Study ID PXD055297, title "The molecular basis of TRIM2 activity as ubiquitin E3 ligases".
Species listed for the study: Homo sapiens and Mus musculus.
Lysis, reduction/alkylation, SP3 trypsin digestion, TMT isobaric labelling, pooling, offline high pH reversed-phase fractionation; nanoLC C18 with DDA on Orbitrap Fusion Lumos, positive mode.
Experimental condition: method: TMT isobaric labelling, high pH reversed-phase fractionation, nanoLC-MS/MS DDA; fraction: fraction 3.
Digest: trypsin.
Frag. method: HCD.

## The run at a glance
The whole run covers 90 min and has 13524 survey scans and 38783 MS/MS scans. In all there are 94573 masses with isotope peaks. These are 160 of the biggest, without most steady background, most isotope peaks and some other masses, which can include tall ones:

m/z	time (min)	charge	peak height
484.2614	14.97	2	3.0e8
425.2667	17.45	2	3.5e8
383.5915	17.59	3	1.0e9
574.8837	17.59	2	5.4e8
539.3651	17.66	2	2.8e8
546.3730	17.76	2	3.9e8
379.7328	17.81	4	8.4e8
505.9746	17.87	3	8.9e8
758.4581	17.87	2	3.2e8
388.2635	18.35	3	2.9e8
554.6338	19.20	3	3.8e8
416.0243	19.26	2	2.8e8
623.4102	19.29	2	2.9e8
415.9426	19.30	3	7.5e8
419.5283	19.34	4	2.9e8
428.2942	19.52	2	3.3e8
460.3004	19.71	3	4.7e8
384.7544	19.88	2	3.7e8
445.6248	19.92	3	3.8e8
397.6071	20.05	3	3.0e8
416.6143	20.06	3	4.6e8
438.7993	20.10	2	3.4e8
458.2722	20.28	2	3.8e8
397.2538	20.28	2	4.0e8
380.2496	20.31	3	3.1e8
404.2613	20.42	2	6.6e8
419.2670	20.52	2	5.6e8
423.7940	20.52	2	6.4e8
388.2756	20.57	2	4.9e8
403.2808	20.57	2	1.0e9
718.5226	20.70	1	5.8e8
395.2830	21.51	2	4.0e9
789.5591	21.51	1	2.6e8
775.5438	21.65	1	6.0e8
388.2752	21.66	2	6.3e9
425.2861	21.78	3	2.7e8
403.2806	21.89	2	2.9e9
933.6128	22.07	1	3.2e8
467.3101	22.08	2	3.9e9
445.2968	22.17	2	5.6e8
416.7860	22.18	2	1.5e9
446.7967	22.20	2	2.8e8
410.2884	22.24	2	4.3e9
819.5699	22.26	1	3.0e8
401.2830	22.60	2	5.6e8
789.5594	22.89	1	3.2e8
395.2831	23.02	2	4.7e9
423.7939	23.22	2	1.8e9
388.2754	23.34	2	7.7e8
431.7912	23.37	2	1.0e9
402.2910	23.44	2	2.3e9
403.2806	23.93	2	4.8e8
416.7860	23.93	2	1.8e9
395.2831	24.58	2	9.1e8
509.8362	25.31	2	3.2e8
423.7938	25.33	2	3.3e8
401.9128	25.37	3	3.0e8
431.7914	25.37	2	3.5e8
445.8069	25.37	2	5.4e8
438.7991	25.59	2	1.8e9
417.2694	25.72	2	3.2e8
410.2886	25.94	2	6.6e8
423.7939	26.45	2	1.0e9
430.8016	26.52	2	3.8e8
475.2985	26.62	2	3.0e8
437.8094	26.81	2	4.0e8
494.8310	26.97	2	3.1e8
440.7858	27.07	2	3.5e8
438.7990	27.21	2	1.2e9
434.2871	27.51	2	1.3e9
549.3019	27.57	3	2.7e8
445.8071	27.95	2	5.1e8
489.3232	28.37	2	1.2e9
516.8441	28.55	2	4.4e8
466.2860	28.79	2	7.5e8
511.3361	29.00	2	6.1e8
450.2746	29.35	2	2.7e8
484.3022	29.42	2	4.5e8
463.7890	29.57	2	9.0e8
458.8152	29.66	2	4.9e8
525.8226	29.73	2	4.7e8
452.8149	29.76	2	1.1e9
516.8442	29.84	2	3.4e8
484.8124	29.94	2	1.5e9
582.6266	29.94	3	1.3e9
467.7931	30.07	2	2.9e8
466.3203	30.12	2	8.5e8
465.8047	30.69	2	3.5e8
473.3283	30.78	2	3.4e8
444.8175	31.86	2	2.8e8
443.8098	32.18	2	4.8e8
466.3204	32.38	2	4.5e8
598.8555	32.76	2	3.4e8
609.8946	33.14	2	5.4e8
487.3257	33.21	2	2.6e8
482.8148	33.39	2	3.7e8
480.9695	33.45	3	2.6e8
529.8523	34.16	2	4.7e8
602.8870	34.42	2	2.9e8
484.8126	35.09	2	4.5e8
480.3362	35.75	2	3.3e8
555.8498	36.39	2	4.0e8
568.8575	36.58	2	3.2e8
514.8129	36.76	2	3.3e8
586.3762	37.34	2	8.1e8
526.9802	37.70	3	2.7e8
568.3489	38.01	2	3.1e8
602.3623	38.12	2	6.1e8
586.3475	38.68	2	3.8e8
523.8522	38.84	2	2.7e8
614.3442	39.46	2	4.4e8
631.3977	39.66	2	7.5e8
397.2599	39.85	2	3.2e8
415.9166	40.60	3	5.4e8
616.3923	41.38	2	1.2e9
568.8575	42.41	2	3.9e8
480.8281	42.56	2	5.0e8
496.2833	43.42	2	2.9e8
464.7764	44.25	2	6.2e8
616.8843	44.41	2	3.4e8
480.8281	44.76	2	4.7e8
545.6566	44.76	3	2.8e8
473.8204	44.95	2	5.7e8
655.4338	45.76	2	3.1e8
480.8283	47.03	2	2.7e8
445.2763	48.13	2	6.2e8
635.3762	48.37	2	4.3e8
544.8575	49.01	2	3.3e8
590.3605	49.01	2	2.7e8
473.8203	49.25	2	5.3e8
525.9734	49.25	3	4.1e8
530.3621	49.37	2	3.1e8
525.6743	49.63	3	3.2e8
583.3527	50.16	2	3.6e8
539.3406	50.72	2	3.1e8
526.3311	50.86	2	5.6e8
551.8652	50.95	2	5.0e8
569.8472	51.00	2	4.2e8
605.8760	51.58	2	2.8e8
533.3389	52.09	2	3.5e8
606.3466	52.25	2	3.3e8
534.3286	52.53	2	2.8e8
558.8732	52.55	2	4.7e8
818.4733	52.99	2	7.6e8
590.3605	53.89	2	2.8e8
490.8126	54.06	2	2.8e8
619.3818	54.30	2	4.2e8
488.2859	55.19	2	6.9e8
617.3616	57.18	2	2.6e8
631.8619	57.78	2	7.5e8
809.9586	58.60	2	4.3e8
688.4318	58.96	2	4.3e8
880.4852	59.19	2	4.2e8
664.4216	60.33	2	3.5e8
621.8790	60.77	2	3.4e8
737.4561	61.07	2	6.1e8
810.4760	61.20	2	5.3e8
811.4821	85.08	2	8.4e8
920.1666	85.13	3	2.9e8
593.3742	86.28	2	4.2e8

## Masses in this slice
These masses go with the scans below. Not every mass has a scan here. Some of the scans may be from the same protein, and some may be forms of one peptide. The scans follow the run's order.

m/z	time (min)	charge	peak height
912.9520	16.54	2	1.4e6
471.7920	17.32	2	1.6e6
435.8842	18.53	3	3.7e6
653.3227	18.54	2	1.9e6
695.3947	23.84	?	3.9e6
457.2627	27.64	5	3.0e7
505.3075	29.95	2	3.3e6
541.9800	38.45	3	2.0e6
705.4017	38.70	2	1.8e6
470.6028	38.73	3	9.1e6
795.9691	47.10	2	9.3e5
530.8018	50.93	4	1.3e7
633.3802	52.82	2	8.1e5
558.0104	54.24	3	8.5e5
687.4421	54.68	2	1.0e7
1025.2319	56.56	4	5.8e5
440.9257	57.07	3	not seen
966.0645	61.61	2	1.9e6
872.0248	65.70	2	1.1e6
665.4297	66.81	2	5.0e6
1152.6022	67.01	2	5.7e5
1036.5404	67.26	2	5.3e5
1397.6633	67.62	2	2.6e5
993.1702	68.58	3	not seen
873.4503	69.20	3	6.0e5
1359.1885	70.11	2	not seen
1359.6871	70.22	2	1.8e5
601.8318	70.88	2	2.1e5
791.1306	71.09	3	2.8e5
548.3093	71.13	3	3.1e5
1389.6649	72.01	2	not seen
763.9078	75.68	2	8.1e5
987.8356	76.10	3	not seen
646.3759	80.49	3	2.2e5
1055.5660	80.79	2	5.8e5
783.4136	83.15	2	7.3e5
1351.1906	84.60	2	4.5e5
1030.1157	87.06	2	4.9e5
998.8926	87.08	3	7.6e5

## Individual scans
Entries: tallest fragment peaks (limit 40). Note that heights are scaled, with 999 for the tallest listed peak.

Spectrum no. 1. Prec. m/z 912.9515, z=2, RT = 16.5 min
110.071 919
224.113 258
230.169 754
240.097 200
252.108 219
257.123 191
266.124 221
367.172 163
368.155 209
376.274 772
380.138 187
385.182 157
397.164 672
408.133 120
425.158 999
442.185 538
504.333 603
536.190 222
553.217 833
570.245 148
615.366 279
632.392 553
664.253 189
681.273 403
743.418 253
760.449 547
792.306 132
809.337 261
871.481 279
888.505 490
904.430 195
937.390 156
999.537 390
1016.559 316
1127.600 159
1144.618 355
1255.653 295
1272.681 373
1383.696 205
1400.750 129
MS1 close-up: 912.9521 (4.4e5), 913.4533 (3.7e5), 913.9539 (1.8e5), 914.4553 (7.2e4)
Candidate: (ac)-MNHQQQQQQQQK(tmt)
How sure: 0.99
Ion assignments: 376.274 is y1; 504.333 is y2; 632.392 is y3; 760.449 is y4; 888.505 is y5; 1016.559 is y6; 1144.618 is y7; 1272.681 is y8; 1400.750 is y9; 425.158 is b3; 553.217 is b4; 681.273 is b5; 809.337 is b6; 937.390 is b7; 615.366 is y3-NH3; 743.418 is y4-NH3; 871.481 is y5-NH3; 999.537 is y6-NH3; 1127.600 is y7-NH3; 1255.653 is y8-NH3; 408.133 is b3-NH3; 536.190 is b4-NH3; 664.253 is b5-NH3; 792.306 is b6-NH3; 397.164 is a3; 904.430 is parent-NH3++; 224.113 is int(NH-CO); 252.108 is int(NH); 257.123 is int(QQ); 266.124 is int(HQ); 385.182 is int(QQQ); 110.071 is immonium H; 230.169 is tag ion

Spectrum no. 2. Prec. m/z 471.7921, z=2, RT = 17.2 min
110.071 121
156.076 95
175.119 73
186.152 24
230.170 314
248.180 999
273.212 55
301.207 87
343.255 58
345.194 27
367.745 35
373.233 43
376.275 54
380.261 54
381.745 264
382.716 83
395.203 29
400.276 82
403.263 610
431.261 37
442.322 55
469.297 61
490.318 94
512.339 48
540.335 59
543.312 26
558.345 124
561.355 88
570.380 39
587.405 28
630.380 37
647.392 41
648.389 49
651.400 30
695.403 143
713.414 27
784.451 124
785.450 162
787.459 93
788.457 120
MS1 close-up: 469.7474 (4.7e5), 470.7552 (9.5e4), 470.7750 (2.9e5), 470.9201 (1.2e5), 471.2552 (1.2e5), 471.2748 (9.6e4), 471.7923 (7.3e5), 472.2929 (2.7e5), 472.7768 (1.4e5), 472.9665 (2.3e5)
Candidate: not identified

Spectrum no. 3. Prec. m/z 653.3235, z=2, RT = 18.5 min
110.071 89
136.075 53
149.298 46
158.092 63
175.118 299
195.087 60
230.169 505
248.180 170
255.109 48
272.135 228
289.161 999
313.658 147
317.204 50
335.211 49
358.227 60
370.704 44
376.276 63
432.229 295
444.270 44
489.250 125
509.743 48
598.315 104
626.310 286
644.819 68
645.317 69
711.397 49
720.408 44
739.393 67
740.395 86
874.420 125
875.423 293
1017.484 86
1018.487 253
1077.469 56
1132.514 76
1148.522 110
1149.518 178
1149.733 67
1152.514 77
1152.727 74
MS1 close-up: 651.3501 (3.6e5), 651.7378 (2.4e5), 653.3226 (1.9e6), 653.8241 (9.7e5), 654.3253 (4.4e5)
Candidate: (tmt)-SN(deam)GHIYDNR
How sure: 0.99
Ion assignments: 175.118 is y1; 289.161 is y2; 874.420 is y7; 317.204 is b1; 432.229 is b2; 489.250 is b3; 626.310 is b4; 313.658 is b4++; 739.393 is b5; 1017.484 is b7; 158.092 is y1-NH3; 272.135 is y2-NH3; 598.315 is a4; 711.397 is a5; 195.087 is int(GH); 110.071 is immonium H; 136.075 is immonium Y; 230.169 is tag ion

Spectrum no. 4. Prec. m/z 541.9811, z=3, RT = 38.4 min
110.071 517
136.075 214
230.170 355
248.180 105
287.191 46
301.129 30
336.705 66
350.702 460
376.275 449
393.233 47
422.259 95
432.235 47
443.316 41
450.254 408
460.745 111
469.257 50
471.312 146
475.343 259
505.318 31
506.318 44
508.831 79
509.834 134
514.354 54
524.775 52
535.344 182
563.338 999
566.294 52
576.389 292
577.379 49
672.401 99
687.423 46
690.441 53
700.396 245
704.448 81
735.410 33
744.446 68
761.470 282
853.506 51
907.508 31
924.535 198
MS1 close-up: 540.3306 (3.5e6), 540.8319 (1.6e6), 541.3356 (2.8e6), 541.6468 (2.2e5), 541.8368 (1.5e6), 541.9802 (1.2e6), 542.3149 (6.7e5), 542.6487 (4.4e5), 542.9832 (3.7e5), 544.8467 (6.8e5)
Candidate: (tmt)-GYIHYGQTVK(tmt)
How sure: 0.99
Ion assignments: 376.275 is y1; 475.343 is y2; 576.389 is y3; 704.448 is y4; 761.470 is y5; 924.535 is y6; 287.191 is b1; 450.254 is b2; 563.338 is b3; 700.396 is b4; 350.702 is b4++; 432.235 is b5++; 460.745 is b6++; 524.775 is b7++; 687.423 is y4-NH3; 744.446 is y5-NH3; 907.508 is y6-NH3; 566.294 is b8-H2O++; 422.259 is a2; 535.344 is a3; 672.401 is a4; 301.129 is int(HY); 110.071 is immonium H; 136.075 is immonium Y; 230.170 is tag ion

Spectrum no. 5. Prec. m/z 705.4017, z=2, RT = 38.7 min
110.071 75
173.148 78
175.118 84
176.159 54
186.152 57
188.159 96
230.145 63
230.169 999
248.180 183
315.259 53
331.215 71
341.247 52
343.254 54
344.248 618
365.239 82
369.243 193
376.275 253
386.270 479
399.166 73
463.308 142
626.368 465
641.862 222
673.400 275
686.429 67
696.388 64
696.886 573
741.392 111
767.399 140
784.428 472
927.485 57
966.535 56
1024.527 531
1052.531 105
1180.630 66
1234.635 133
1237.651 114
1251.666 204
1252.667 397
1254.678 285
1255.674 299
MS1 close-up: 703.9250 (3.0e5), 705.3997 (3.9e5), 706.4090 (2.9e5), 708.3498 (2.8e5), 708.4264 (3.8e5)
Candidate: (tmt)-RPWDYSK(tmt)
How sure: 0.99
Ion assignments: 376.275 is y1; 463.308 is y2; 626.368 is y3; 741.392 is y4; 1024.527 is y6; 386.270 is b1; 784.428 is b4; 767.399 is b4-NH3; 696.388 is parent-H2O++; 696.886 is parent-NH3++; 399.166 is int(PWD); 230.169 is tag ion

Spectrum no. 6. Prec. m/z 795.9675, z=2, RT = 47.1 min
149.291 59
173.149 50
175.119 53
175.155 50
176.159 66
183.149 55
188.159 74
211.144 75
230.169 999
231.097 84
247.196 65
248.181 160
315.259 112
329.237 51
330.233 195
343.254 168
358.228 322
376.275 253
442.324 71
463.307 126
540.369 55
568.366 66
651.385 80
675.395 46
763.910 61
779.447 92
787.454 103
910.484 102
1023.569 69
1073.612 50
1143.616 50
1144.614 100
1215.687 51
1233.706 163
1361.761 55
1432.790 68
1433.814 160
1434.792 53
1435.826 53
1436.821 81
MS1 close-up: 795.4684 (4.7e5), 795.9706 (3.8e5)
Candidate: (tmt)-QPIIMQSTSK(tmt)
How sure: 0.99
Ion assignments: 376.275 is y1; 463.307 is y2; 651.385 is y4; 779.447 is y5; 910.484 is y6; 1023.569 is y7; 1233.706 is y9; 358.228 is b1; 568.366 is b3; 1215.687 is y9-H2O; 330.233 is a1; 540.369 is a3; 787.454 is parent-NH3++; 230.169 is tag ion

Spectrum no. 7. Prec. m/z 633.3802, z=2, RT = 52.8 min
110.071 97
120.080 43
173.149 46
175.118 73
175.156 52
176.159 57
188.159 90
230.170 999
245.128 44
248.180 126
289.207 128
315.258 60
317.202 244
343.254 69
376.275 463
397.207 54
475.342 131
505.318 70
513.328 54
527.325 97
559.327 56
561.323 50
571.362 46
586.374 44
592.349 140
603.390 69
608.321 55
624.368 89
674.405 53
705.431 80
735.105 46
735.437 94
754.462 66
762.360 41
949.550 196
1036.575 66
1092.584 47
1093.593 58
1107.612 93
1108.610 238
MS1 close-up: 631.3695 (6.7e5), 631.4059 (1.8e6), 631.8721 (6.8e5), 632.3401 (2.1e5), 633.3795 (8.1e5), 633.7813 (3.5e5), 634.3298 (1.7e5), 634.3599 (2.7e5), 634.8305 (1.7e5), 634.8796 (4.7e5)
Candidate: (tmt)-SPFLSEK(tmt)
How sure: 0.98
Ion assignments: 376.275 is y1; 505.318 is y2; 592.349 is y3; 705.431 is y4; 949.550 is y6; 317.202 is b1; 561.323 is b3; 674.405 is b4; 289.207 is a1; 624.368 is parent-H2O++; 120.080 is immonium F; 230.170 is tag ion

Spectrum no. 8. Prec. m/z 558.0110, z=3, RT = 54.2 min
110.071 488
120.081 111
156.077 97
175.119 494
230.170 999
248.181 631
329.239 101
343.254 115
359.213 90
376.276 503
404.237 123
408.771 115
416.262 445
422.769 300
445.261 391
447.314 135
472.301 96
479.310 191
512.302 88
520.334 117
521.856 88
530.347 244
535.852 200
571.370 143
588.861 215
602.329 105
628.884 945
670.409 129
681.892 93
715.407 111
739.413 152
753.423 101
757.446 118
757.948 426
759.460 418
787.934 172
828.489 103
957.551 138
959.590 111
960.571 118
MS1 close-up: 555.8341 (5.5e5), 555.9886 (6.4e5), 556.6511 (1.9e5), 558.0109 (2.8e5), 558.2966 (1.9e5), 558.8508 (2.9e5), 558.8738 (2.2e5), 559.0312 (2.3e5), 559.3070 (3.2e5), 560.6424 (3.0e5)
Candidate: (tmt)-K(tmt)QELLADIQR
How sure: 0.99
Ion assignments: 175.119 is y1; 416.262 is y3; 602.329 is y5; 715.407 is y6; 828.489 is y7; 422.769 is b3++; 479.310 is b4++; 535.852 is b5++; 571.370 is b6++; 628.884 is b7++; 230.170 is tag ion

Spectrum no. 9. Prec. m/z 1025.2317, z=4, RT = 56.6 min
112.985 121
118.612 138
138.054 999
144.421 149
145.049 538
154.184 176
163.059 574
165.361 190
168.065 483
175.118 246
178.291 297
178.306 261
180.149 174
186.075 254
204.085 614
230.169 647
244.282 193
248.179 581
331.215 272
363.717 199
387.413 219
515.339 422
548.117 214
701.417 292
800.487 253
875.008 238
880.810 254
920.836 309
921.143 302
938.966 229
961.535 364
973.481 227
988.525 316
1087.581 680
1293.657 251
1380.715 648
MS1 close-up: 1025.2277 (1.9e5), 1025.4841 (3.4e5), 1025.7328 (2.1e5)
Candidate: unknown

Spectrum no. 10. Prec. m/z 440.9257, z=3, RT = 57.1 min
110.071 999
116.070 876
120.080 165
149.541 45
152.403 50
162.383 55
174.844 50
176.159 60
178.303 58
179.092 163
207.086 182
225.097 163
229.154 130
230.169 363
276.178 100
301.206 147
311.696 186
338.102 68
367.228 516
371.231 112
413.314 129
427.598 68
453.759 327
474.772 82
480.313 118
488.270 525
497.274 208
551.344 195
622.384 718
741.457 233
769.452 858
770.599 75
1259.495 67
Candidate: (tmt)-HIAAFHSVLP
How sure: 0.99
Ion assignments: 116.070 is y1; 229.154 is y2; 367.228 is b1; 480.313 is b2; 551.344 is b3; 276.178 is b3++; 622.384 is b4; 311.696 is b4++; 769.452 is b5; 453.759 is b6++; 497.274 is b7++; 488.270 is b7-H2O++; 741.457 is a5; 207.086 is int(HS-H2O); 225.097 is int(HS); 110.071 is immonium H; 120.080 is immonium F; 230.169 is tag ion

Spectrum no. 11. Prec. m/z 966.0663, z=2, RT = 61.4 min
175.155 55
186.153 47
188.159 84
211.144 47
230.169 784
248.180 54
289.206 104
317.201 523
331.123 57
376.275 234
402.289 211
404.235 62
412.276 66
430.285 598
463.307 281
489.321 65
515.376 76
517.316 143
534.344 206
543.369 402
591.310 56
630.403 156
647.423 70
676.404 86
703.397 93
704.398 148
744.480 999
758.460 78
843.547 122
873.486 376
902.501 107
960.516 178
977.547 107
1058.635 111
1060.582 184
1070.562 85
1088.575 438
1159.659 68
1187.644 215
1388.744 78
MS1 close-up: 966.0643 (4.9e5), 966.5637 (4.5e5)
Candidate: (tmt)-SLISQDSQVPLASK(tmt)
How sure: 0.99
Ion assignments: 376.275 is y1; 463.307 is y2; 534.344 is y3; 647.423 is y4; 744.480 is y5; 843.547 is y6; 1058.635 is y8; 1388.744 is y11; 317.201 is b1; 430.285 is b2; 543.369 is b3; 630.403 is b4; 758.460 is b5; 873.486 is b6; 960.516 is b7; 1088.575 is b8; 1187.644 is b9; 517.316 is y3-NH3; 412.276 is b2-H2O; 1070.562 is b8-H2O; 289.206 is a1; 402.289 is a2; 515.376 is a3; 1060.582 is a8; 211.144 is int(PL); 331.123 is int(SQD); 230.169 is tag ion

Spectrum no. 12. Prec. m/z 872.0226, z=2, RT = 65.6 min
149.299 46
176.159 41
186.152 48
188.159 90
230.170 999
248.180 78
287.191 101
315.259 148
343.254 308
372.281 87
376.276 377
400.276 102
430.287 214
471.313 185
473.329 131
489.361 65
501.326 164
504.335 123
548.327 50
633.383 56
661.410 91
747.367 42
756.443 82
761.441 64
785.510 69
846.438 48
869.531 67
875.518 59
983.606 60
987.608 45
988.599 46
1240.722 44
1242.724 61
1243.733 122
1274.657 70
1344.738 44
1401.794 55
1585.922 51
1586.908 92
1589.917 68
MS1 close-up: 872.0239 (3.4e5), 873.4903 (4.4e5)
Candidate: (tmt)-LSAPSALLQEQK(tmt)
How sure: 0.99
Ion assignments: 376.276 is y1; 504.335 is y2; 633.383 is y3; 761.441 is y4; 987.608 is y6; 1242.724 is y9; 343.254 is b1; 430.287 is b2; 501.326 is b3; 756.443 is b6; 869.531 is b7; 315.259 is a1; 473.329 is a3; 230.170 is tag ion

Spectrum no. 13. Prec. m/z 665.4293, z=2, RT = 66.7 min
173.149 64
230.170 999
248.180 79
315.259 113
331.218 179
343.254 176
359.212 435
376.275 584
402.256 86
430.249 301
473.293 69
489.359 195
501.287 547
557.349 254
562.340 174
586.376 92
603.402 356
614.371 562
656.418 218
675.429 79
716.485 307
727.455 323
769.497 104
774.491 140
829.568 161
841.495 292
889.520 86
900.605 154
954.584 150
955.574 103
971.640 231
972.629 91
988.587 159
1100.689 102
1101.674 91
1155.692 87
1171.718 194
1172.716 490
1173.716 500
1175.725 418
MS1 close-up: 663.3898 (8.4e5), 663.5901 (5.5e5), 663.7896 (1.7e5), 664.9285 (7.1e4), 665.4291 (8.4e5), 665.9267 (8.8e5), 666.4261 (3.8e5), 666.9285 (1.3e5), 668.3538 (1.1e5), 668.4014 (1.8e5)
Candidate: (tmt)-EAALLNLK(tmt)
How sure: 0.99
Ion assignments: 376.275 is y1; 489.359 is y2; 603.402 is y3; 716.485 is y4; 829.568 is y5; 900.605 is y6; 971.640 is y7; 359.212 is b1; 430.249 is b2; 501.287 is b3; 614.371 is b4; 727.455 is b5; 841.495 is b6; 954.584 is b7; 586.376 is y3-NH3; 331.218 is a1; 402.256 is a2; 473.293 is a3; 656.418 is parent-H2O++; 230.170 is tag ion
Probable co-eluting peptide: (tmt)-IVDVIGEK(tmt), 2+, precursor 665.92. Ions: 557.349 is b3; 562.340 is y3; 769.497 is b5; 774.491 is y5; 889.520 is y6; 988.587 is y7

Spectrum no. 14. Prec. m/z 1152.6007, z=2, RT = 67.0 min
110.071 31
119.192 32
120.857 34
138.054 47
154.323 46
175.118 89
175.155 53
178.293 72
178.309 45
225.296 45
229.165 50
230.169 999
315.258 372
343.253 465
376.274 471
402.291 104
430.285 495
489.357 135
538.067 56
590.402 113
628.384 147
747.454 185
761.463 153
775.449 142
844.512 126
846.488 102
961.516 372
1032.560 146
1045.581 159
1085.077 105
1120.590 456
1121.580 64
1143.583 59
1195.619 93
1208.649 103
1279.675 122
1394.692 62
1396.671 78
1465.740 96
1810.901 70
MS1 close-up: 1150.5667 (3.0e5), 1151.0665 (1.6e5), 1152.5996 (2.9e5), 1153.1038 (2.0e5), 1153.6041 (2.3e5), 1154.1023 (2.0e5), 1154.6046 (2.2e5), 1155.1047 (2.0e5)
Candidate: (tmt)-ISPTFADAYSNM(ox)GNTLK(tmt)
How sure: 0.99
Ion assignments: 376.274 is y1; 489.357 is y2; 590.402 is y3; 761.463 is y5; 343.253 is b1; 430.285 is b2; 628.384 is b4; 775.449 is b5; 846.488 is b6; 961.516 is b7; 1032.560 is b8; 1195.619 is b9; 1045.581 is y8-CH4SO; 1208.649 is y9-CH4SO; 1279.675 is y10-CH4SO; 1465.740 is y12-CH4SO; 1810.901 is y15-CH4SO; 315.258 is a1; 402.291 is a2; 747.454 is a5; 1120.590 is parent-CH4SO++; 1143.583 is parent-H2O++; 230.169 is tag ion

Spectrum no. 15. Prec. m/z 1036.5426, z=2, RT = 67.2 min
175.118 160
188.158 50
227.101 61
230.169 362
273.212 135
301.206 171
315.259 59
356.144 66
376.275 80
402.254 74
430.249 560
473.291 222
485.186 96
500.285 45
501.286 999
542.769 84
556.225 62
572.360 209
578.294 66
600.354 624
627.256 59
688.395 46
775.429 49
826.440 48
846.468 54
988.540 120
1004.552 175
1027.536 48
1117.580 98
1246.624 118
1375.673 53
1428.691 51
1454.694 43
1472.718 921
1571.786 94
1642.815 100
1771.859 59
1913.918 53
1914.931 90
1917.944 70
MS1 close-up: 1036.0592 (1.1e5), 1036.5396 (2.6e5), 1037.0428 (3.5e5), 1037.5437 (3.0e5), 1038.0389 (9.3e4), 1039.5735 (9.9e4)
Candidate: (tmt)-AEAVPEEEAAASVATLER
How sure: 0.99
Ion assignments: 175.118 is y1; 688.395 is y6; 775.429 is y7; 846.468 is y8; 988.540 is y10; 1117.580 is y11; 1246.624 is y12; 1375.673 is y13; 1472.718 is y14; 1571.786 is y15; 1642.815 is y16; 1771.859 is y17; 301.206 is b1; 430.249 is b2; 501.286 is b3; 600.354 is b4; 826.440 is b6; 500.285 is y4-H2O; 1454.694 is y14-H2O; 273.212 is a1; 402.254 is a2; 473.291 is a3; 572.360 is a4; 1027.536 is parent-H2O++; 227.101 is int(PE); 356.144 is int(PEE); 485.186 is int(PEEE); 556.225 is int(PEEEA); 627.256 is int(PEEEAA); 230.169 is tag ion

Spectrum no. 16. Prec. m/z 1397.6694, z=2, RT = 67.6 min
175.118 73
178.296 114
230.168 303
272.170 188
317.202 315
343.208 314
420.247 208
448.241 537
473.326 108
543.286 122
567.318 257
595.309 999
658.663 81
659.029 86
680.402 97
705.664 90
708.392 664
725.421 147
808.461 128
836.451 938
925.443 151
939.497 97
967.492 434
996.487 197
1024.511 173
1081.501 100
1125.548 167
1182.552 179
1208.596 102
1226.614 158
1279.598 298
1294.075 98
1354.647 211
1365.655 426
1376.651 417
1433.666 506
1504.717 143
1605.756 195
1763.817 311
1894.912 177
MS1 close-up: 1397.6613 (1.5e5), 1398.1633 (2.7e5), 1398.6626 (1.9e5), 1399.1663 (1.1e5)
Candidate: (tmt)-SMFLQMGTTAGPPGEAGGGAGM(ox)AEAPR
How sure: 0.90
Ion assignments: 175.118 is y1; 272.170 is y2; 343.208 is y3; 543.286 is y5; 317.202 is b1; 448.241 is b2; 595.309 is b3; 708.392 is b4; 836.451 is b5; 967.492 is b6; 1024.511 is b7; 1125.548 is b8; 1226.614 is b9; 925.443 is y11-CH4SO; 996.487 is y12-CH4SO; 1182.552 is y14-CH4SO; 1279.598 is y15-CH4SO; 1376.651 is y16-CH4SO; 1433.666 is y17-CH4SO; 1504.717 is y18-CH4SO; 1605.756 is y19-CH4SO; 1763.817 is y21-CH4SO; 1208.596 is b9-H2O; 420.247 is a2; 567.318 is a3; 680.402 is a4; 808.461 is a5; 939.497 is a6; 1365.655 is parent-CH4SO++; 230.168 is tag ion

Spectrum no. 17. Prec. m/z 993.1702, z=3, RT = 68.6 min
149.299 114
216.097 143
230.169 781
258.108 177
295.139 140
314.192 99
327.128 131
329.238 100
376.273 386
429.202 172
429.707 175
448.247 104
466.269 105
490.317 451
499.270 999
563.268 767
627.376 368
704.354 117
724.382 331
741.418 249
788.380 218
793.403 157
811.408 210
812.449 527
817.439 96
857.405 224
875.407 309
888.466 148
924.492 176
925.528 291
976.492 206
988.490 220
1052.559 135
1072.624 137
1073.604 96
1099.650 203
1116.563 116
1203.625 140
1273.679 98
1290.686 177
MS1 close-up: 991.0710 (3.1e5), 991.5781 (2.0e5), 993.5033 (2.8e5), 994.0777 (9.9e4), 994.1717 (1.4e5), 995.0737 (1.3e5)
Candidate: (tmt)-M(ox)ADPQSIQESQNLSMFLANHNK(tmt)
How sure: 0.99
Ion assignments: 376.273 is y1; 490.317 is y2; 627.376 is y3; 314.192 is y3++; 741.418 is y4; 812.449 is y5; 925.528 is y6; 1072.624 is y7; 1290.686 is y9; 448.247 is b2; 563.268 is b3; 788.380 is b5; 875.407 is b6; 988.490 is b7; 1116.563 is b8; 724.382 is y4-NH3; 1273.679 is y9-NH3; 499.270 is b3-CH4SO; 811.408 is b6-CH4SO; 857.405 is b6-H2O; 924.492 is b7-CH4SO; 1052.559 is b8-CH4SO; 216.097 is int(QS); 258.108 is int(QE); 230.169 is tag ion

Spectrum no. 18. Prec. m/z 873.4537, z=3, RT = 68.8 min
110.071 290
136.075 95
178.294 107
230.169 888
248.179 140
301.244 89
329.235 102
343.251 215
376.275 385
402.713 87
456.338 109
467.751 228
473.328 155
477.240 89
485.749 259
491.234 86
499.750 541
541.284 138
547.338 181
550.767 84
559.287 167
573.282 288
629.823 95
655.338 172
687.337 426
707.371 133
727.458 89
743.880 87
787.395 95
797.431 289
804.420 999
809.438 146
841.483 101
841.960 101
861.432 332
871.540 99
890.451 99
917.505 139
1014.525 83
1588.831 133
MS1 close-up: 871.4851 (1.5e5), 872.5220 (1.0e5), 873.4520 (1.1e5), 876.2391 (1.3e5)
Candidate: (tmt)-VM(ox)AEANHFIDLSQIPC(cam)NGK(tmt)
How sure: 0.99
Ion assignments: 376.275 is y1; 547.338 is y3; 707.371 is y4; 804.420 is y5; 402.713 is y5++; 917.505 is y6; 329.235 is b1; 861.432 is b6; 499.750 is b7++; 573.282 is b8++; 629.823 is b9++; 687.337 is b10++; 743.880 is b11++; 787.395 is b12++; 797.431 is b6-CH4SO; 491.234 is b7-NH3++; 301.244 is a1; 110.071 is immonium H; 230.169 is tag ion

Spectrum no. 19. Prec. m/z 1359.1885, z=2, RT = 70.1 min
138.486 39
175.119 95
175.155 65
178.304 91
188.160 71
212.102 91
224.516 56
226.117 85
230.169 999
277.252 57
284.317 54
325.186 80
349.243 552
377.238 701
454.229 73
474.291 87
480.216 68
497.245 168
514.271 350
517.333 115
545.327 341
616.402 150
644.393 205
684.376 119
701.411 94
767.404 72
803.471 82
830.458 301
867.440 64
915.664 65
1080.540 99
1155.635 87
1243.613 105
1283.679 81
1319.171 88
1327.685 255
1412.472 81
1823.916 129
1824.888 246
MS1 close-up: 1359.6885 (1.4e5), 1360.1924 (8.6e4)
Candidate: (tmt)-FPAVGEPNIQQYAQNM(ox)GLPQNR
How sure: 0.90
Ion assignments: 175.119 is y1; 514.271 is y4; 684.376 is y6; 377.238 is b1; 474.291 is b2; 545.327 is b3; 644.393 is b4; 701.411 is b5; 830.458 is b6; 497.245 is y4-NH3; 1243.613 is y11-CH4SO; 1823.916 is y16-CH4SO; 349.243 is a1; 517.333 is a3; 616.402 is a4; 212.102 is int(PN); 226.117 is int(PQ); 325.186 is int(PNI); 454.229 is int(EPNI); 230.169 is tag ion

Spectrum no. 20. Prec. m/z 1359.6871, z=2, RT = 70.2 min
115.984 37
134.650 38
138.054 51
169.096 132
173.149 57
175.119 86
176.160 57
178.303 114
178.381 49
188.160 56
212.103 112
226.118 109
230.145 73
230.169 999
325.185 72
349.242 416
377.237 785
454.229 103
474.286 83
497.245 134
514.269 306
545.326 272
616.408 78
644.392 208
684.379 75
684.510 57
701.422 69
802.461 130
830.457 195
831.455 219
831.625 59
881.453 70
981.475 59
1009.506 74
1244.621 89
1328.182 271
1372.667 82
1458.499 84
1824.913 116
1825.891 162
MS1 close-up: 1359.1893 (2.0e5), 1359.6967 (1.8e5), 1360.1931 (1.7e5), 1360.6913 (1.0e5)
Candidate: (tmt)-FPAVGEPNIQQYAQNM(ox)GLPQNR with an M+1 precursor
How sure: 0.80
Close rivals: something else, probability 0.20
Ion assignments: 175.119 is y1; 514.269 is y4; 684.379 is y6; 377.237 is b1; 474.286 is b2; 545.326 is b3; 644.392 is b4; 701.422 is b5; 830.457 is b6; 497.245 is y4-NH3; 881.453 is y8-CH4SO; 349.242 is a1; 802.461 is a6; 169.096 is int(PA); 212.103 is int(PN); 226.118 is int(PQ); 325.185 is int(PNI); 454.229 is int(EPNI); 230.169 is tag ion; 831.455 is b6 isotope

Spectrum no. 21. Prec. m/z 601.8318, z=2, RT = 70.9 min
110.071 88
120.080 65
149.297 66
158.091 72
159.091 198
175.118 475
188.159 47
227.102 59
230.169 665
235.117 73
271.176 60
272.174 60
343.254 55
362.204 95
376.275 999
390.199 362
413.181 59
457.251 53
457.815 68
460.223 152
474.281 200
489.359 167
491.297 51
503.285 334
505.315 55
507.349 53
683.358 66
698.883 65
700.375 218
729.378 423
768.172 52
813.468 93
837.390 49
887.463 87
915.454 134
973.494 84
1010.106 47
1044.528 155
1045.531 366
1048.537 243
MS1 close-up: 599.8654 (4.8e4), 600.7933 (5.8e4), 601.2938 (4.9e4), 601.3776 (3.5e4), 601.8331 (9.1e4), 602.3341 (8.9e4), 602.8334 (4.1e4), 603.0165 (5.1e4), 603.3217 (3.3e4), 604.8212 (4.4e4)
Candidate: (tmt)-C(cam)LPEWLR
How sure: 0.95
Ion assignments: 175.118 is y1; 474.281 is y3; 700.375 is y5; 813.468 is y6; 390.199 is b1; 503.285 is b2; 729.378 is b4; 915.454 is b5; 158.091 is y1-NH3; 271.176 is y2-NH3; 457.251 is y3-NH3; 362.204 is a1; 887.463 is a5; 227.102 is int(PE); 413.181 is int(PEW); 159.091 is immonium W; 230.169 is tag ion

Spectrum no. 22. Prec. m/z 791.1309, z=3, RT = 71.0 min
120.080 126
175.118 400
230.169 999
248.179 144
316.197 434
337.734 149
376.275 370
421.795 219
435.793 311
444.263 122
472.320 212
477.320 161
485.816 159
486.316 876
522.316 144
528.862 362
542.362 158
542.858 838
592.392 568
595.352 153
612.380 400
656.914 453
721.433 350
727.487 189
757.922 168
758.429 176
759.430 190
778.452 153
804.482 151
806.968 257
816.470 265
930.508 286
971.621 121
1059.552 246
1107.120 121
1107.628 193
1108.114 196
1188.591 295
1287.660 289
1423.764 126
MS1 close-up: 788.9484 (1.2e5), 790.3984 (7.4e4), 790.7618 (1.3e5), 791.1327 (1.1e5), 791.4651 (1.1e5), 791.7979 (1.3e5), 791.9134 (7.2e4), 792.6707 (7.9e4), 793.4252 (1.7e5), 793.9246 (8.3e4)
Candidate: (tmt)-SK(tmt)PVTIVEENGFPVLQR
How sure: 0.99
Ion assignments: 175.118 is y1; 612.380 is y5; 816.470 is y7; 930.508 is y8; 1059.552 is y9; 1188.591 is y10; 1287.660 is y11; 337.734 is b2++; 435.793 is b4++; 971.621 is b5; 486.316 is b5++; 542.858 is b6++; 592.392 is b7++; 656.914 is b8++; 721.433 is b9++; 778.452 is b10++; 806.968 is b11++; 595.352 is y5-NH3; 120.080 is immonium F; 230.169 is tag ion

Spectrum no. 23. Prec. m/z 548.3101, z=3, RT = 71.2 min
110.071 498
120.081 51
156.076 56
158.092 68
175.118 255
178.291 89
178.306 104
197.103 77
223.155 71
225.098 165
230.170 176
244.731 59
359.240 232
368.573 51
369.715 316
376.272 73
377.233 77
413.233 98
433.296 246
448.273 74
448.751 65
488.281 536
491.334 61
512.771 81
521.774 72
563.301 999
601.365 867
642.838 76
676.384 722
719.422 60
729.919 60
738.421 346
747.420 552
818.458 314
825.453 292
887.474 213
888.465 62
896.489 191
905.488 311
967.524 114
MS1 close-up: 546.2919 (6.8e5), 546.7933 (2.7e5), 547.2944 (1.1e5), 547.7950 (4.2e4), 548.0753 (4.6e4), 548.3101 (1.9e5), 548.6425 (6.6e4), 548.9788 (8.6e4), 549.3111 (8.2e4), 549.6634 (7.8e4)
Candidate: (tmt)-FADLAASHLEAIR
How sure: 0.50
Close rivals: (tmt)-FADLAASHLEALR, probability 0.50
The sequence fits with Ile and with Leu.
Ion assignments (top candidate): 175.118 is y1; 359.240 is y3; 488.281 is y4; 601.365 is y5; 738.421 is y6; 369.715 is y6++; 825.453 is y7; 413.233 is y7++; 896.489 is y8; 448.751 is y8++; 967.524 is y9; 377.233 is b1; 448.273 is b2; 563.301 is b3; 676.384 is b4; 747.420 is b5; 818.458 is b6; 905.488 is b7; 521.774 is b8++; 642.838 is b10++; 158.092 is y1-NH3; 887.474 is b7-H2O; 512.771 is b8-H2O++; 719.422 is a5; 197.103 is int(SH-CO); 225.098 is int(SH); 110.071 is immonium H; 120.081 is immonium F; 230.170 is tag ion

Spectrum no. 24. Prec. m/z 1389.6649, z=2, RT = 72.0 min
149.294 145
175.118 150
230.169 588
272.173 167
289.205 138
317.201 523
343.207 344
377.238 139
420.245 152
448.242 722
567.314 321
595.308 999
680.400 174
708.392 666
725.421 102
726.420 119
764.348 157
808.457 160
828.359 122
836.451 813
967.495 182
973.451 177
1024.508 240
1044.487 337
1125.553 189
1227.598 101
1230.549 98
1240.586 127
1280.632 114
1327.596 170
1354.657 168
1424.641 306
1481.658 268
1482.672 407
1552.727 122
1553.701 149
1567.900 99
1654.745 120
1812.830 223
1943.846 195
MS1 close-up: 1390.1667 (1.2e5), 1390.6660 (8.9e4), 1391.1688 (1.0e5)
Compared with scan 16, this peptide measures about 16.01 Da lighter. The peaks in common include scan 16's b4, b5, b6, b7, b8, y1, y2 and y3.
Candidate: (tmt)-SMFLQMGTTAGPPGEAGGGAGMAEAPR
How sure: 0.99
Ion assignments: 175.118 is y1; 272.173 is y2; 343.207 is y3; 973.451 is y11; 1044.487 is y12; 1230.549 is y14; 1327.596 is y15; 1424.641 is y16; 1481.658 is y17; 1552.727 is y18; 317.201 is b1; 448.242 is b2; 595.308 is b3; 708.392 is b4; 836.451 is b5; 967.495 is b6; 1024.508 is b7; 1125.553 is b8; 1354.657 is b11; 1280.632 is b10-NH3; 289.205 is a1; 420.245 is a2; 567.314 is a3; 680.400 is a4; 808.457 is a5; 230.169 is tag ion; 1482.672 is y17 isotope

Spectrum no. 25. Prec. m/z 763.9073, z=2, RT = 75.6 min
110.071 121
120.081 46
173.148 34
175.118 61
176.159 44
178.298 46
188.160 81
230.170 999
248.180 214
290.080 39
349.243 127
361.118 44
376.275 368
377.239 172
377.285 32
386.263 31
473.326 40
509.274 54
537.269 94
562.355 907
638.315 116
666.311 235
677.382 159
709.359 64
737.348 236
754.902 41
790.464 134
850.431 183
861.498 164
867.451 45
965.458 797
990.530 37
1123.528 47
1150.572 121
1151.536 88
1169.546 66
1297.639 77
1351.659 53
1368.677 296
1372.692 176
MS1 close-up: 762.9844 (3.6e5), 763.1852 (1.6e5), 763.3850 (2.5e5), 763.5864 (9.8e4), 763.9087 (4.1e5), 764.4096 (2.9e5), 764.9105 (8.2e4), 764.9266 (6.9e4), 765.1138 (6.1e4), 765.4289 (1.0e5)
Candidate: (tmt)-FC(cam)EALDWK(tmt)
How sure: 0.99
Ion assignments: 376.275 is y1; 562.355 is y2; 677.382 is y3; 790.464 is y4; 861.498 is y5; 1150.572 is y7; 377.239 is b1; 537.269 is b2; 666.311 is b3; 737.348 is b4; 850.431 is b5; 965.458 is b6; 1151.536 is b7; 349.243 is a1; 509.274 is a2; 638.315 is a3; 754.902 is parent-H2O++; 290.080 is int(C(cam)E); 361.118 is int(C(cam)EA); 120.081 is immonium F; 230.170 is tag ion

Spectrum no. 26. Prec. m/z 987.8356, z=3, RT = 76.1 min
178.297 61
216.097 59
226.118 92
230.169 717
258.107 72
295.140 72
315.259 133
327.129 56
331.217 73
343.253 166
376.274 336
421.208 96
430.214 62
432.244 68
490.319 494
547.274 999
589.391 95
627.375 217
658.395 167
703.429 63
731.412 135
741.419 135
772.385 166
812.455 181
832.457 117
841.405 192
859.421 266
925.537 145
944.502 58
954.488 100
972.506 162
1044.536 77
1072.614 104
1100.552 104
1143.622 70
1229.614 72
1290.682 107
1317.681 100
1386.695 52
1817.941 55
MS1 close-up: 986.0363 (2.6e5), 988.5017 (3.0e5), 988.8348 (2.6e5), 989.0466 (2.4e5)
Compared with scan 17, the neutral mass is about 16.00 Da lighter. Shared peaks include scan 17's y1, y2, y3, y4, y5, y6, y7 and y9. Shifted by that mass: that scan's b2 to 432.244, b3 to 547.274, b5 to 772.385, b6 to 859.421, b7 to 972.506.
Candidate: (tmt)-MADPQSIQESQNLSMFLANHNK(tmt)
How sure: 0.99
Ion assignments: 376.274 is y1; 490.319 is y2; 627.375 is y3; 741.419 is y4; 812.455 is y5; 925.537 is y6; 1072.614 is y7; 1290.682 is y9; 432.244 is b2; 547.274 is b3; 772.385 is b5; 859.421 is b6; 972.506 is b7; 1100.552 is b8; 1229.614 is b9; 841.405 is b6-H2O; 954.488 is b7-H2O; 944.502 is a7; 216.097 is int(QS); 226.118 is int(PQ); 258.107 is int(QE); 230.169 is tag ion

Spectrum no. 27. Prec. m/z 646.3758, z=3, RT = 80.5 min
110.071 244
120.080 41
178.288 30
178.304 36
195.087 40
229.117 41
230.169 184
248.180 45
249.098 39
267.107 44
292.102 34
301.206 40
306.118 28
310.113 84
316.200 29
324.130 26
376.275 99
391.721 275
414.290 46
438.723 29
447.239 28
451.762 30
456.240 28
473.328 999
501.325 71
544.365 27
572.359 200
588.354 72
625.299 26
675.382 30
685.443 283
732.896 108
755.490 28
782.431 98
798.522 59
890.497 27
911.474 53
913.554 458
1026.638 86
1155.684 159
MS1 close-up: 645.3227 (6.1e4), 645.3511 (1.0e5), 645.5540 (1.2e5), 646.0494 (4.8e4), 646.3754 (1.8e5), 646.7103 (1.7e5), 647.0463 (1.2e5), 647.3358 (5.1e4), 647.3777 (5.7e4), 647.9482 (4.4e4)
Candidate: (tmt)-ALSAILDIEHGDPK(tmt)
How sure: 0.99
Ion assignments: 376.275 is y1; 473.328 is y2; 588.354 is y3; 782.431 is y5; 391.721 is y5++; 911.474 is y6; 456.240 is y6++; 301.206 is b1; 414.290 is b2; 501.325 is b3; 572.359 is b4; 685.443 is b5; 798.522 is b6; 913.554 is b7; 1026.638 is b8; 1155.684 is b9; 675.382 is b11++; 732.896 is b12++; 447.239 is y6-H2O++; 544.365 is a4; 195.087 is int(HG); 229.117 is int(LD); 249.098 is int(EH-H2O); 267.107 is int(EH); 306.118 is int(EHG-H2O); 310.113 is int(HGD); 324.130 is int(EHG); 110.071 is immonium H; 230.169 is tag ion

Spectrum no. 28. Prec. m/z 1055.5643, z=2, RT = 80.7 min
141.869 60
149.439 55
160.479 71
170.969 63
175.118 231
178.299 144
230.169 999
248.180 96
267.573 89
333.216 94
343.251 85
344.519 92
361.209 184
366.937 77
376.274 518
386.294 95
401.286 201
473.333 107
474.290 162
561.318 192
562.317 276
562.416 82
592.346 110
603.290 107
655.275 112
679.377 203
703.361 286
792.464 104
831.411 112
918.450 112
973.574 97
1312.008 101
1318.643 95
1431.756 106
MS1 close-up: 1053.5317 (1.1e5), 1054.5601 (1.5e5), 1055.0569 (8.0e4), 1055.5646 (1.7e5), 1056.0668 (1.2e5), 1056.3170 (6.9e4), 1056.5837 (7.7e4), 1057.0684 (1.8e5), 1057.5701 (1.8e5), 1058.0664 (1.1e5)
Candidate: (tmt)-MINDGASWTIISTDK(tmt)
How sure: 0.99
Ion assignments: 376.274 is y1; 592.346 is y3; 679.377 is y4; 792.464 is y5; 361.209 is b1; 474.290 is b2; 703.361 is b4; 831.411 is b6; 918.450 is b7; 1318.643 is b10; 1431.756 is b11; 333.216 is a1; 230.169 is tag ion

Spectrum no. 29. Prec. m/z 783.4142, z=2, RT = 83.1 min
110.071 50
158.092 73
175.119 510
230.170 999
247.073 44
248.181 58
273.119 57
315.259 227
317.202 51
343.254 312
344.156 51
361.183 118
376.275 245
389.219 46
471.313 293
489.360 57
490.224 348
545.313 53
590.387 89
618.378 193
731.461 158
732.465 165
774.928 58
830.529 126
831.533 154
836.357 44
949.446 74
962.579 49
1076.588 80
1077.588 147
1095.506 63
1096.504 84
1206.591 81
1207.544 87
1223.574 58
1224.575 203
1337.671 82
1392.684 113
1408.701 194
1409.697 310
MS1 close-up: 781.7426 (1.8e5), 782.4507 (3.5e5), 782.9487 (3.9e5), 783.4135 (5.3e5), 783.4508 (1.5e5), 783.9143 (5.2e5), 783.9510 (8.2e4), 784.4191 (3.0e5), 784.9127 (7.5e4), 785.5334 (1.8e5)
Candidate: (tmt)-IQFLVMDEADR
How sure: 0.99
Ion assignments: 175.119 is y1; 361.183 is y3; 490.224 is y4; 1095.506 is y9; 1223.574 is y10; 343.254 is b1; 471.313 is b2; 618.378 is b3; 731.461 is b4; 830.529 is b5; 1076.588 is b7; 158.092 is y1-NH3; 273.119 is y2-NH3; 344.156 is y3-NH3; 315.259 is a1; 590.387 is a3; 247.073 is int(MD); 389.219 is int(QFL); 230.170 is tag ion; 1096.504 is y9 isotope

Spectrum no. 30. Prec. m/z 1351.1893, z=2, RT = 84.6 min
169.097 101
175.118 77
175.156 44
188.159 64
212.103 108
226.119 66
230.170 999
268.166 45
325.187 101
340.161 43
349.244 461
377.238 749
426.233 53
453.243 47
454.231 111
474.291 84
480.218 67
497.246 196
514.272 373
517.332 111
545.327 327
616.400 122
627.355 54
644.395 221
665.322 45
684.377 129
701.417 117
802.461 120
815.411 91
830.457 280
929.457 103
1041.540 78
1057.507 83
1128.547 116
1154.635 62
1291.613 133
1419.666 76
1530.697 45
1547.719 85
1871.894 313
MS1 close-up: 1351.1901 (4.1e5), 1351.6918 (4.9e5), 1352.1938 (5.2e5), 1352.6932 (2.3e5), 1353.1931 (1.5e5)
Against scan 19, this peptide measures about 16.00 Da lighter. The peaks in common include scan 19's b2, b3, b4, b5, b6, y1, y4 and y6.
Candidate: (tmt)-FPAVGEPNIQQYAQNMGLPQNR
How sure: 0.99
Ion assignments: 175.118 is y1; 514.272 is y4; 627.355 is y5; 684.377 is y6; 815.411 is y7; 929.457 is y8; 1057.507 is y9; 1128.547 is y10; 1291.613 is y11; 1419.666 is y12; 1547.719 is y13; 1871.894 is y16; 377.238 is b1; 474.291 is b2; 545.327 is b3; 644.395 is b4; 701.417 is b5; 830.457 is b6; 1041.540 is b8; 1154.635 is b9; 497.246 is y4-NH3; 1530.697 is y13-NH3; 349.244 is a1; 517.332 is a3; 616.400 is a4; 802.461 is a6; 169.097 is int(PA); 212.103 is int(PN); 226.119 is int(PQ); 268.166 is int(PAV); 325.187 is int(PNI); 340.161 is int(PQN); 453.243 is int(PNIQ); 454.231 is int(EPNI); 230.170 is tag ion

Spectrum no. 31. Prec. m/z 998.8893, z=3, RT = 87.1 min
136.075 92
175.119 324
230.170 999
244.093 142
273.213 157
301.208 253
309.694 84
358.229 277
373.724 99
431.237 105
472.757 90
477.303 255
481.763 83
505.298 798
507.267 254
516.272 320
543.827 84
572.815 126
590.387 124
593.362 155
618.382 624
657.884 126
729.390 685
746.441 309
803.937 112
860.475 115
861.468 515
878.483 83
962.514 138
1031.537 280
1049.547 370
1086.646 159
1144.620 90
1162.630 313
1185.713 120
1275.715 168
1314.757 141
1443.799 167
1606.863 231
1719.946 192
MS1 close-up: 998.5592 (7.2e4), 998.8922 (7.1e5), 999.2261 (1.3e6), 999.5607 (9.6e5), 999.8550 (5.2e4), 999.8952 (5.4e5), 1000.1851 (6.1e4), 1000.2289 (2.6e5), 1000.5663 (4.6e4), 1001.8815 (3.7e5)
Candidate: (tmt)-AGFIQDTSLILYEEVK(tmt)PNLTER
How sure: 0.99
Ion assignments: 175.119 is y1; 729.390 is y6; 1086.646 is y7; 543.827 is y7++; 1185.713 is y8; 593.362 is y8++; 1314.757 is y9; 657.884 is y9++; 1443.799 is y10; 1606.863 is y11; 803.937 is y11++; 1719.946 is y12; 860.475 is y12++; 301.208 is b1; 358.229 is b2; 505.298 is b3; 618.382 is b4; 746.441 is b5; 861.468 is b6; 962.514 is b7; 1049.547 is b8; 1162.630 is b9; 1275.715 is b10; 1031.537 is b8-H2O; 1144.620 is b9-H2O; 273.213 is a1; 477.303 is a3; 590.387 is a4; 244.093 is int(QD); 136.075 is immonium Y; 230.170 is tag ion

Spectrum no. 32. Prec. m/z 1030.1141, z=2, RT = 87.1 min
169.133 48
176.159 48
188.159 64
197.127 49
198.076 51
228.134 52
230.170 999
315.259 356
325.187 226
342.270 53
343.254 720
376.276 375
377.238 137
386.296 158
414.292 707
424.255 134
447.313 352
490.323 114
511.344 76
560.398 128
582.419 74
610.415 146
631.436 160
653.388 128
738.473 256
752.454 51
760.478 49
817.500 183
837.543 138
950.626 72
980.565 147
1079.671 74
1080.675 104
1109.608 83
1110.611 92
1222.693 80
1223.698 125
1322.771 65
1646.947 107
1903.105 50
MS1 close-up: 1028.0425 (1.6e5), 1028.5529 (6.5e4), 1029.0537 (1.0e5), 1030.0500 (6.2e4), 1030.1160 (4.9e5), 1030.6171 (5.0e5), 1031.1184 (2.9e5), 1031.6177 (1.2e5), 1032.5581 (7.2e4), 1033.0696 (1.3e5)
Candidate: (tmt)-LAPVQVLEYGEAIAK(tmt)
How sure: 0.99
Ion assignments: 376.276 is y1; 447.313 is y2; 560.398 is y3; 631.436 is y4; 760.478 is y5; 817.500 is y6; 980.565 is y7; 1109.608 is y8; 1222.693 is y9; 343.254 is b1; 414.292 is b2; 511.344 is b3; 610.415 is b4; 738.473 is b5; 837.543 is b6; 950.626 is b7; 1079.671 is b8; 315.259 is a1; 386.296 is a2; 582.419 is a4; 169.133 is int(PV-CO); 197.127 is int(PV); 228.134 is int(VQ); 325.187 is int(PVQ); 424.255 is int(PVQV); 230.170 is tag ion; 1110.611 is y8 isotope

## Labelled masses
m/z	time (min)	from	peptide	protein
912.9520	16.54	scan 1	(ac)-MNHQQQQQQQQK(tmt)	Usp7
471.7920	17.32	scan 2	not assigned	-
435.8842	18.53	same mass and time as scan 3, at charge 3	(tmt)-SN(deam)GHIYDNR	Ogt
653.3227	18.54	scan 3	(tmt)-SN(deam)GHIYDNR	Ogt
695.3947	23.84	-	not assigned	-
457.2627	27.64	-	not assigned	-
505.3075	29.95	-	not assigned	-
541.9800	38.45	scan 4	(tmt)-GYIHYGQTVK(tmt)	Rbpj
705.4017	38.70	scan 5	(tmt)-RPWDYSK(tmt)	Mrpl44
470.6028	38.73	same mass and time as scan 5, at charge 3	(tmt)-RPWDYSK(tmt)	Mrpl44
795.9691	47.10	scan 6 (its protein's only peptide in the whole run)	(tmt)-QPIIMQSTSK(tmt)	Lats1 (rests on one peptide)
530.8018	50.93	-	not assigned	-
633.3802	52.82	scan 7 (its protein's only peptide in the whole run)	(tmt)-SPFLSEK(tmt)	Tenm1 (or a close relative) (rests on one peptide)
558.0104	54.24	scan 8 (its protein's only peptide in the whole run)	(tmt)-K(tmt)QELLADIQR	Cyth1 (rests on one peptide)
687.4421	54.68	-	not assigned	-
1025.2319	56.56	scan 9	not assigned	-
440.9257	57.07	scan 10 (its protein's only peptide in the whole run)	(tmt)-HIAAFHSVLP	Sco2 (rests on one peptide)
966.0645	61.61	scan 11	(tmt)-SLISQDSQVPLASK(tmt)	Incenp
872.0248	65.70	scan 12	(tmt)-LSAPSALLQEQK(tmt)	Sorbs1
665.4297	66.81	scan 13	(tmt)-EAALLNLK(tmt)	Mrpl44
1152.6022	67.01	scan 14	(tmt)-ISPTFADAYSNM(ox)GNTLK(tmt)	Ogt
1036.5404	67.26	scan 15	(tmt)-AEAVPEEEAAASVATLER	Ppp1r9b
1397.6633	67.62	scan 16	(tmt)-SMFLQMGTTAGPPGEAGGGAGM(ox)AEAPR	Ppp1r9b
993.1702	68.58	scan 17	(tmt)-M(ox)ADPQSIQESQNLSMFLANHNK(tmt)	Cyfip1
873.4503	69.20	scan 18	(tmt)-VM(ox)AEANHFIDLSQIPC(cam)NGK(tmt)	Ogt
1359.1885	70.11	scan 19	(tmt)-FPAVGEPNIQQYAQNM(ox)GLPQNR	Ogt
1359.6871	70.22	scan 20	(tmt)-FPAVGEPNIQQYAQNM(ox)GLPQNR with an M+1 precursor (uncertain)	Ogt, if the peptide is right
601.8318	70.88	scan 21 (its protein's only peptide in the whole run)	(tmt)-C(cam)LPEWLR	Rab30 (rests on one peptide)
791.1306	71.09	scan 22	(tmt)-SK(tmt)PVTIVEENGFPVLQR	Incenp
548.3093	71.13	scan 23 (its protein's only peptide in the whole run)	(tmt)-FADLAASHLEAIR (I or L uncertain)	Tusc1 (rests on one peptide)
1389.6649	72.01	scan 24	(tmt)-SMFLQMGTTAGPPGEAGGGAGMAEAPR	Ppp1r9b
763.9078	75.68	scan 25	(tmt)-FC(cam)EALDWK(tmt)	Adgrl2
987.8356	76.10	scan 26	(tmt)-MADPQSIQESQNLSMFLANHNK(tmt)	Cyfip1
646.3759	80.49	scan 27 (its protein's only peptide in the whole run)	(tmt)-ALSAILDIEHGDPK(tmt)	Pla2g7 (rests on one peptide)
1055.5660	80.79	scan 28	(tmt)-MINDGASWTIISTDK(tmt)	Rbpj
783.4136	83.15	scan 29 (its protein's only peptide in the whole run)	(tmt)-IQFLVMDEADR	Ddx49 (rests on one peptide)
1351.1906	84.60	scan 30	(tmt)-FPAVGEPNIQQYAQNMGLPQNR	Ogt
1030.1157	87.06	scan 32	(tmt)-LAPVQVLEYGEAIAK(tmt)	Sorbs1
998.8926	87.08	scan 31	(tmt)-AGFIQDTSLILYEEVK(tmt)PNLTER	Usp7

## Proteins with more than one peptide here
- Scans 1 and 31: 2 peptides of Ubiquitin carboxyl-terminal hydrolase 7 (Usp7, Q6A4J8). These scans cover residues 1-12 and 725-746 of its 1103 residues.
- Scans 3, 14, 18, 19 and 30: 4 peptides of UDP-N-acetylglucosamine--peptide N-acetylglucosaminyltransferase 110 kDa subunit (Ogt, Q8CGY8). These scans cover residues 390-406, 605-623, 725-733 and 878-899 of its 1046 residues. Scan 20 may belong here too.
- Scans 4 and 28: 2 peptides of Recombining binding protein suppressor of hairless (Rbpj, P31266). These scans cover residues 266-275 and 347-361 of its 526 residues.
- Scans 5 and 13: 2 peptides of Large ribosomal subunit protein mL44 (Mrpl44, Q9CY73). These scans cover residues 113-120 and 312-318 of its 333 residues.
- Scans 11 and 22: 2 peptides of Inner centromere protein (Incenp, Q9WU62). These scans cover residues 103-119 and 284-297 of its 880 residues.
- Scans 12 and 32: 2 peptides of Sorbin and SH3 domain-containing protein 1 (Sorbs1, Q62417). These scans cover residues 532-543 and 1117-1131 of its 1290 residues.
- Scans 15, 16 and 24: 2 peptides of Neurabin-2 (Ppp1r9b, Q6R891). These scans cover residues 59-85 and 347-364 of its 817 residues.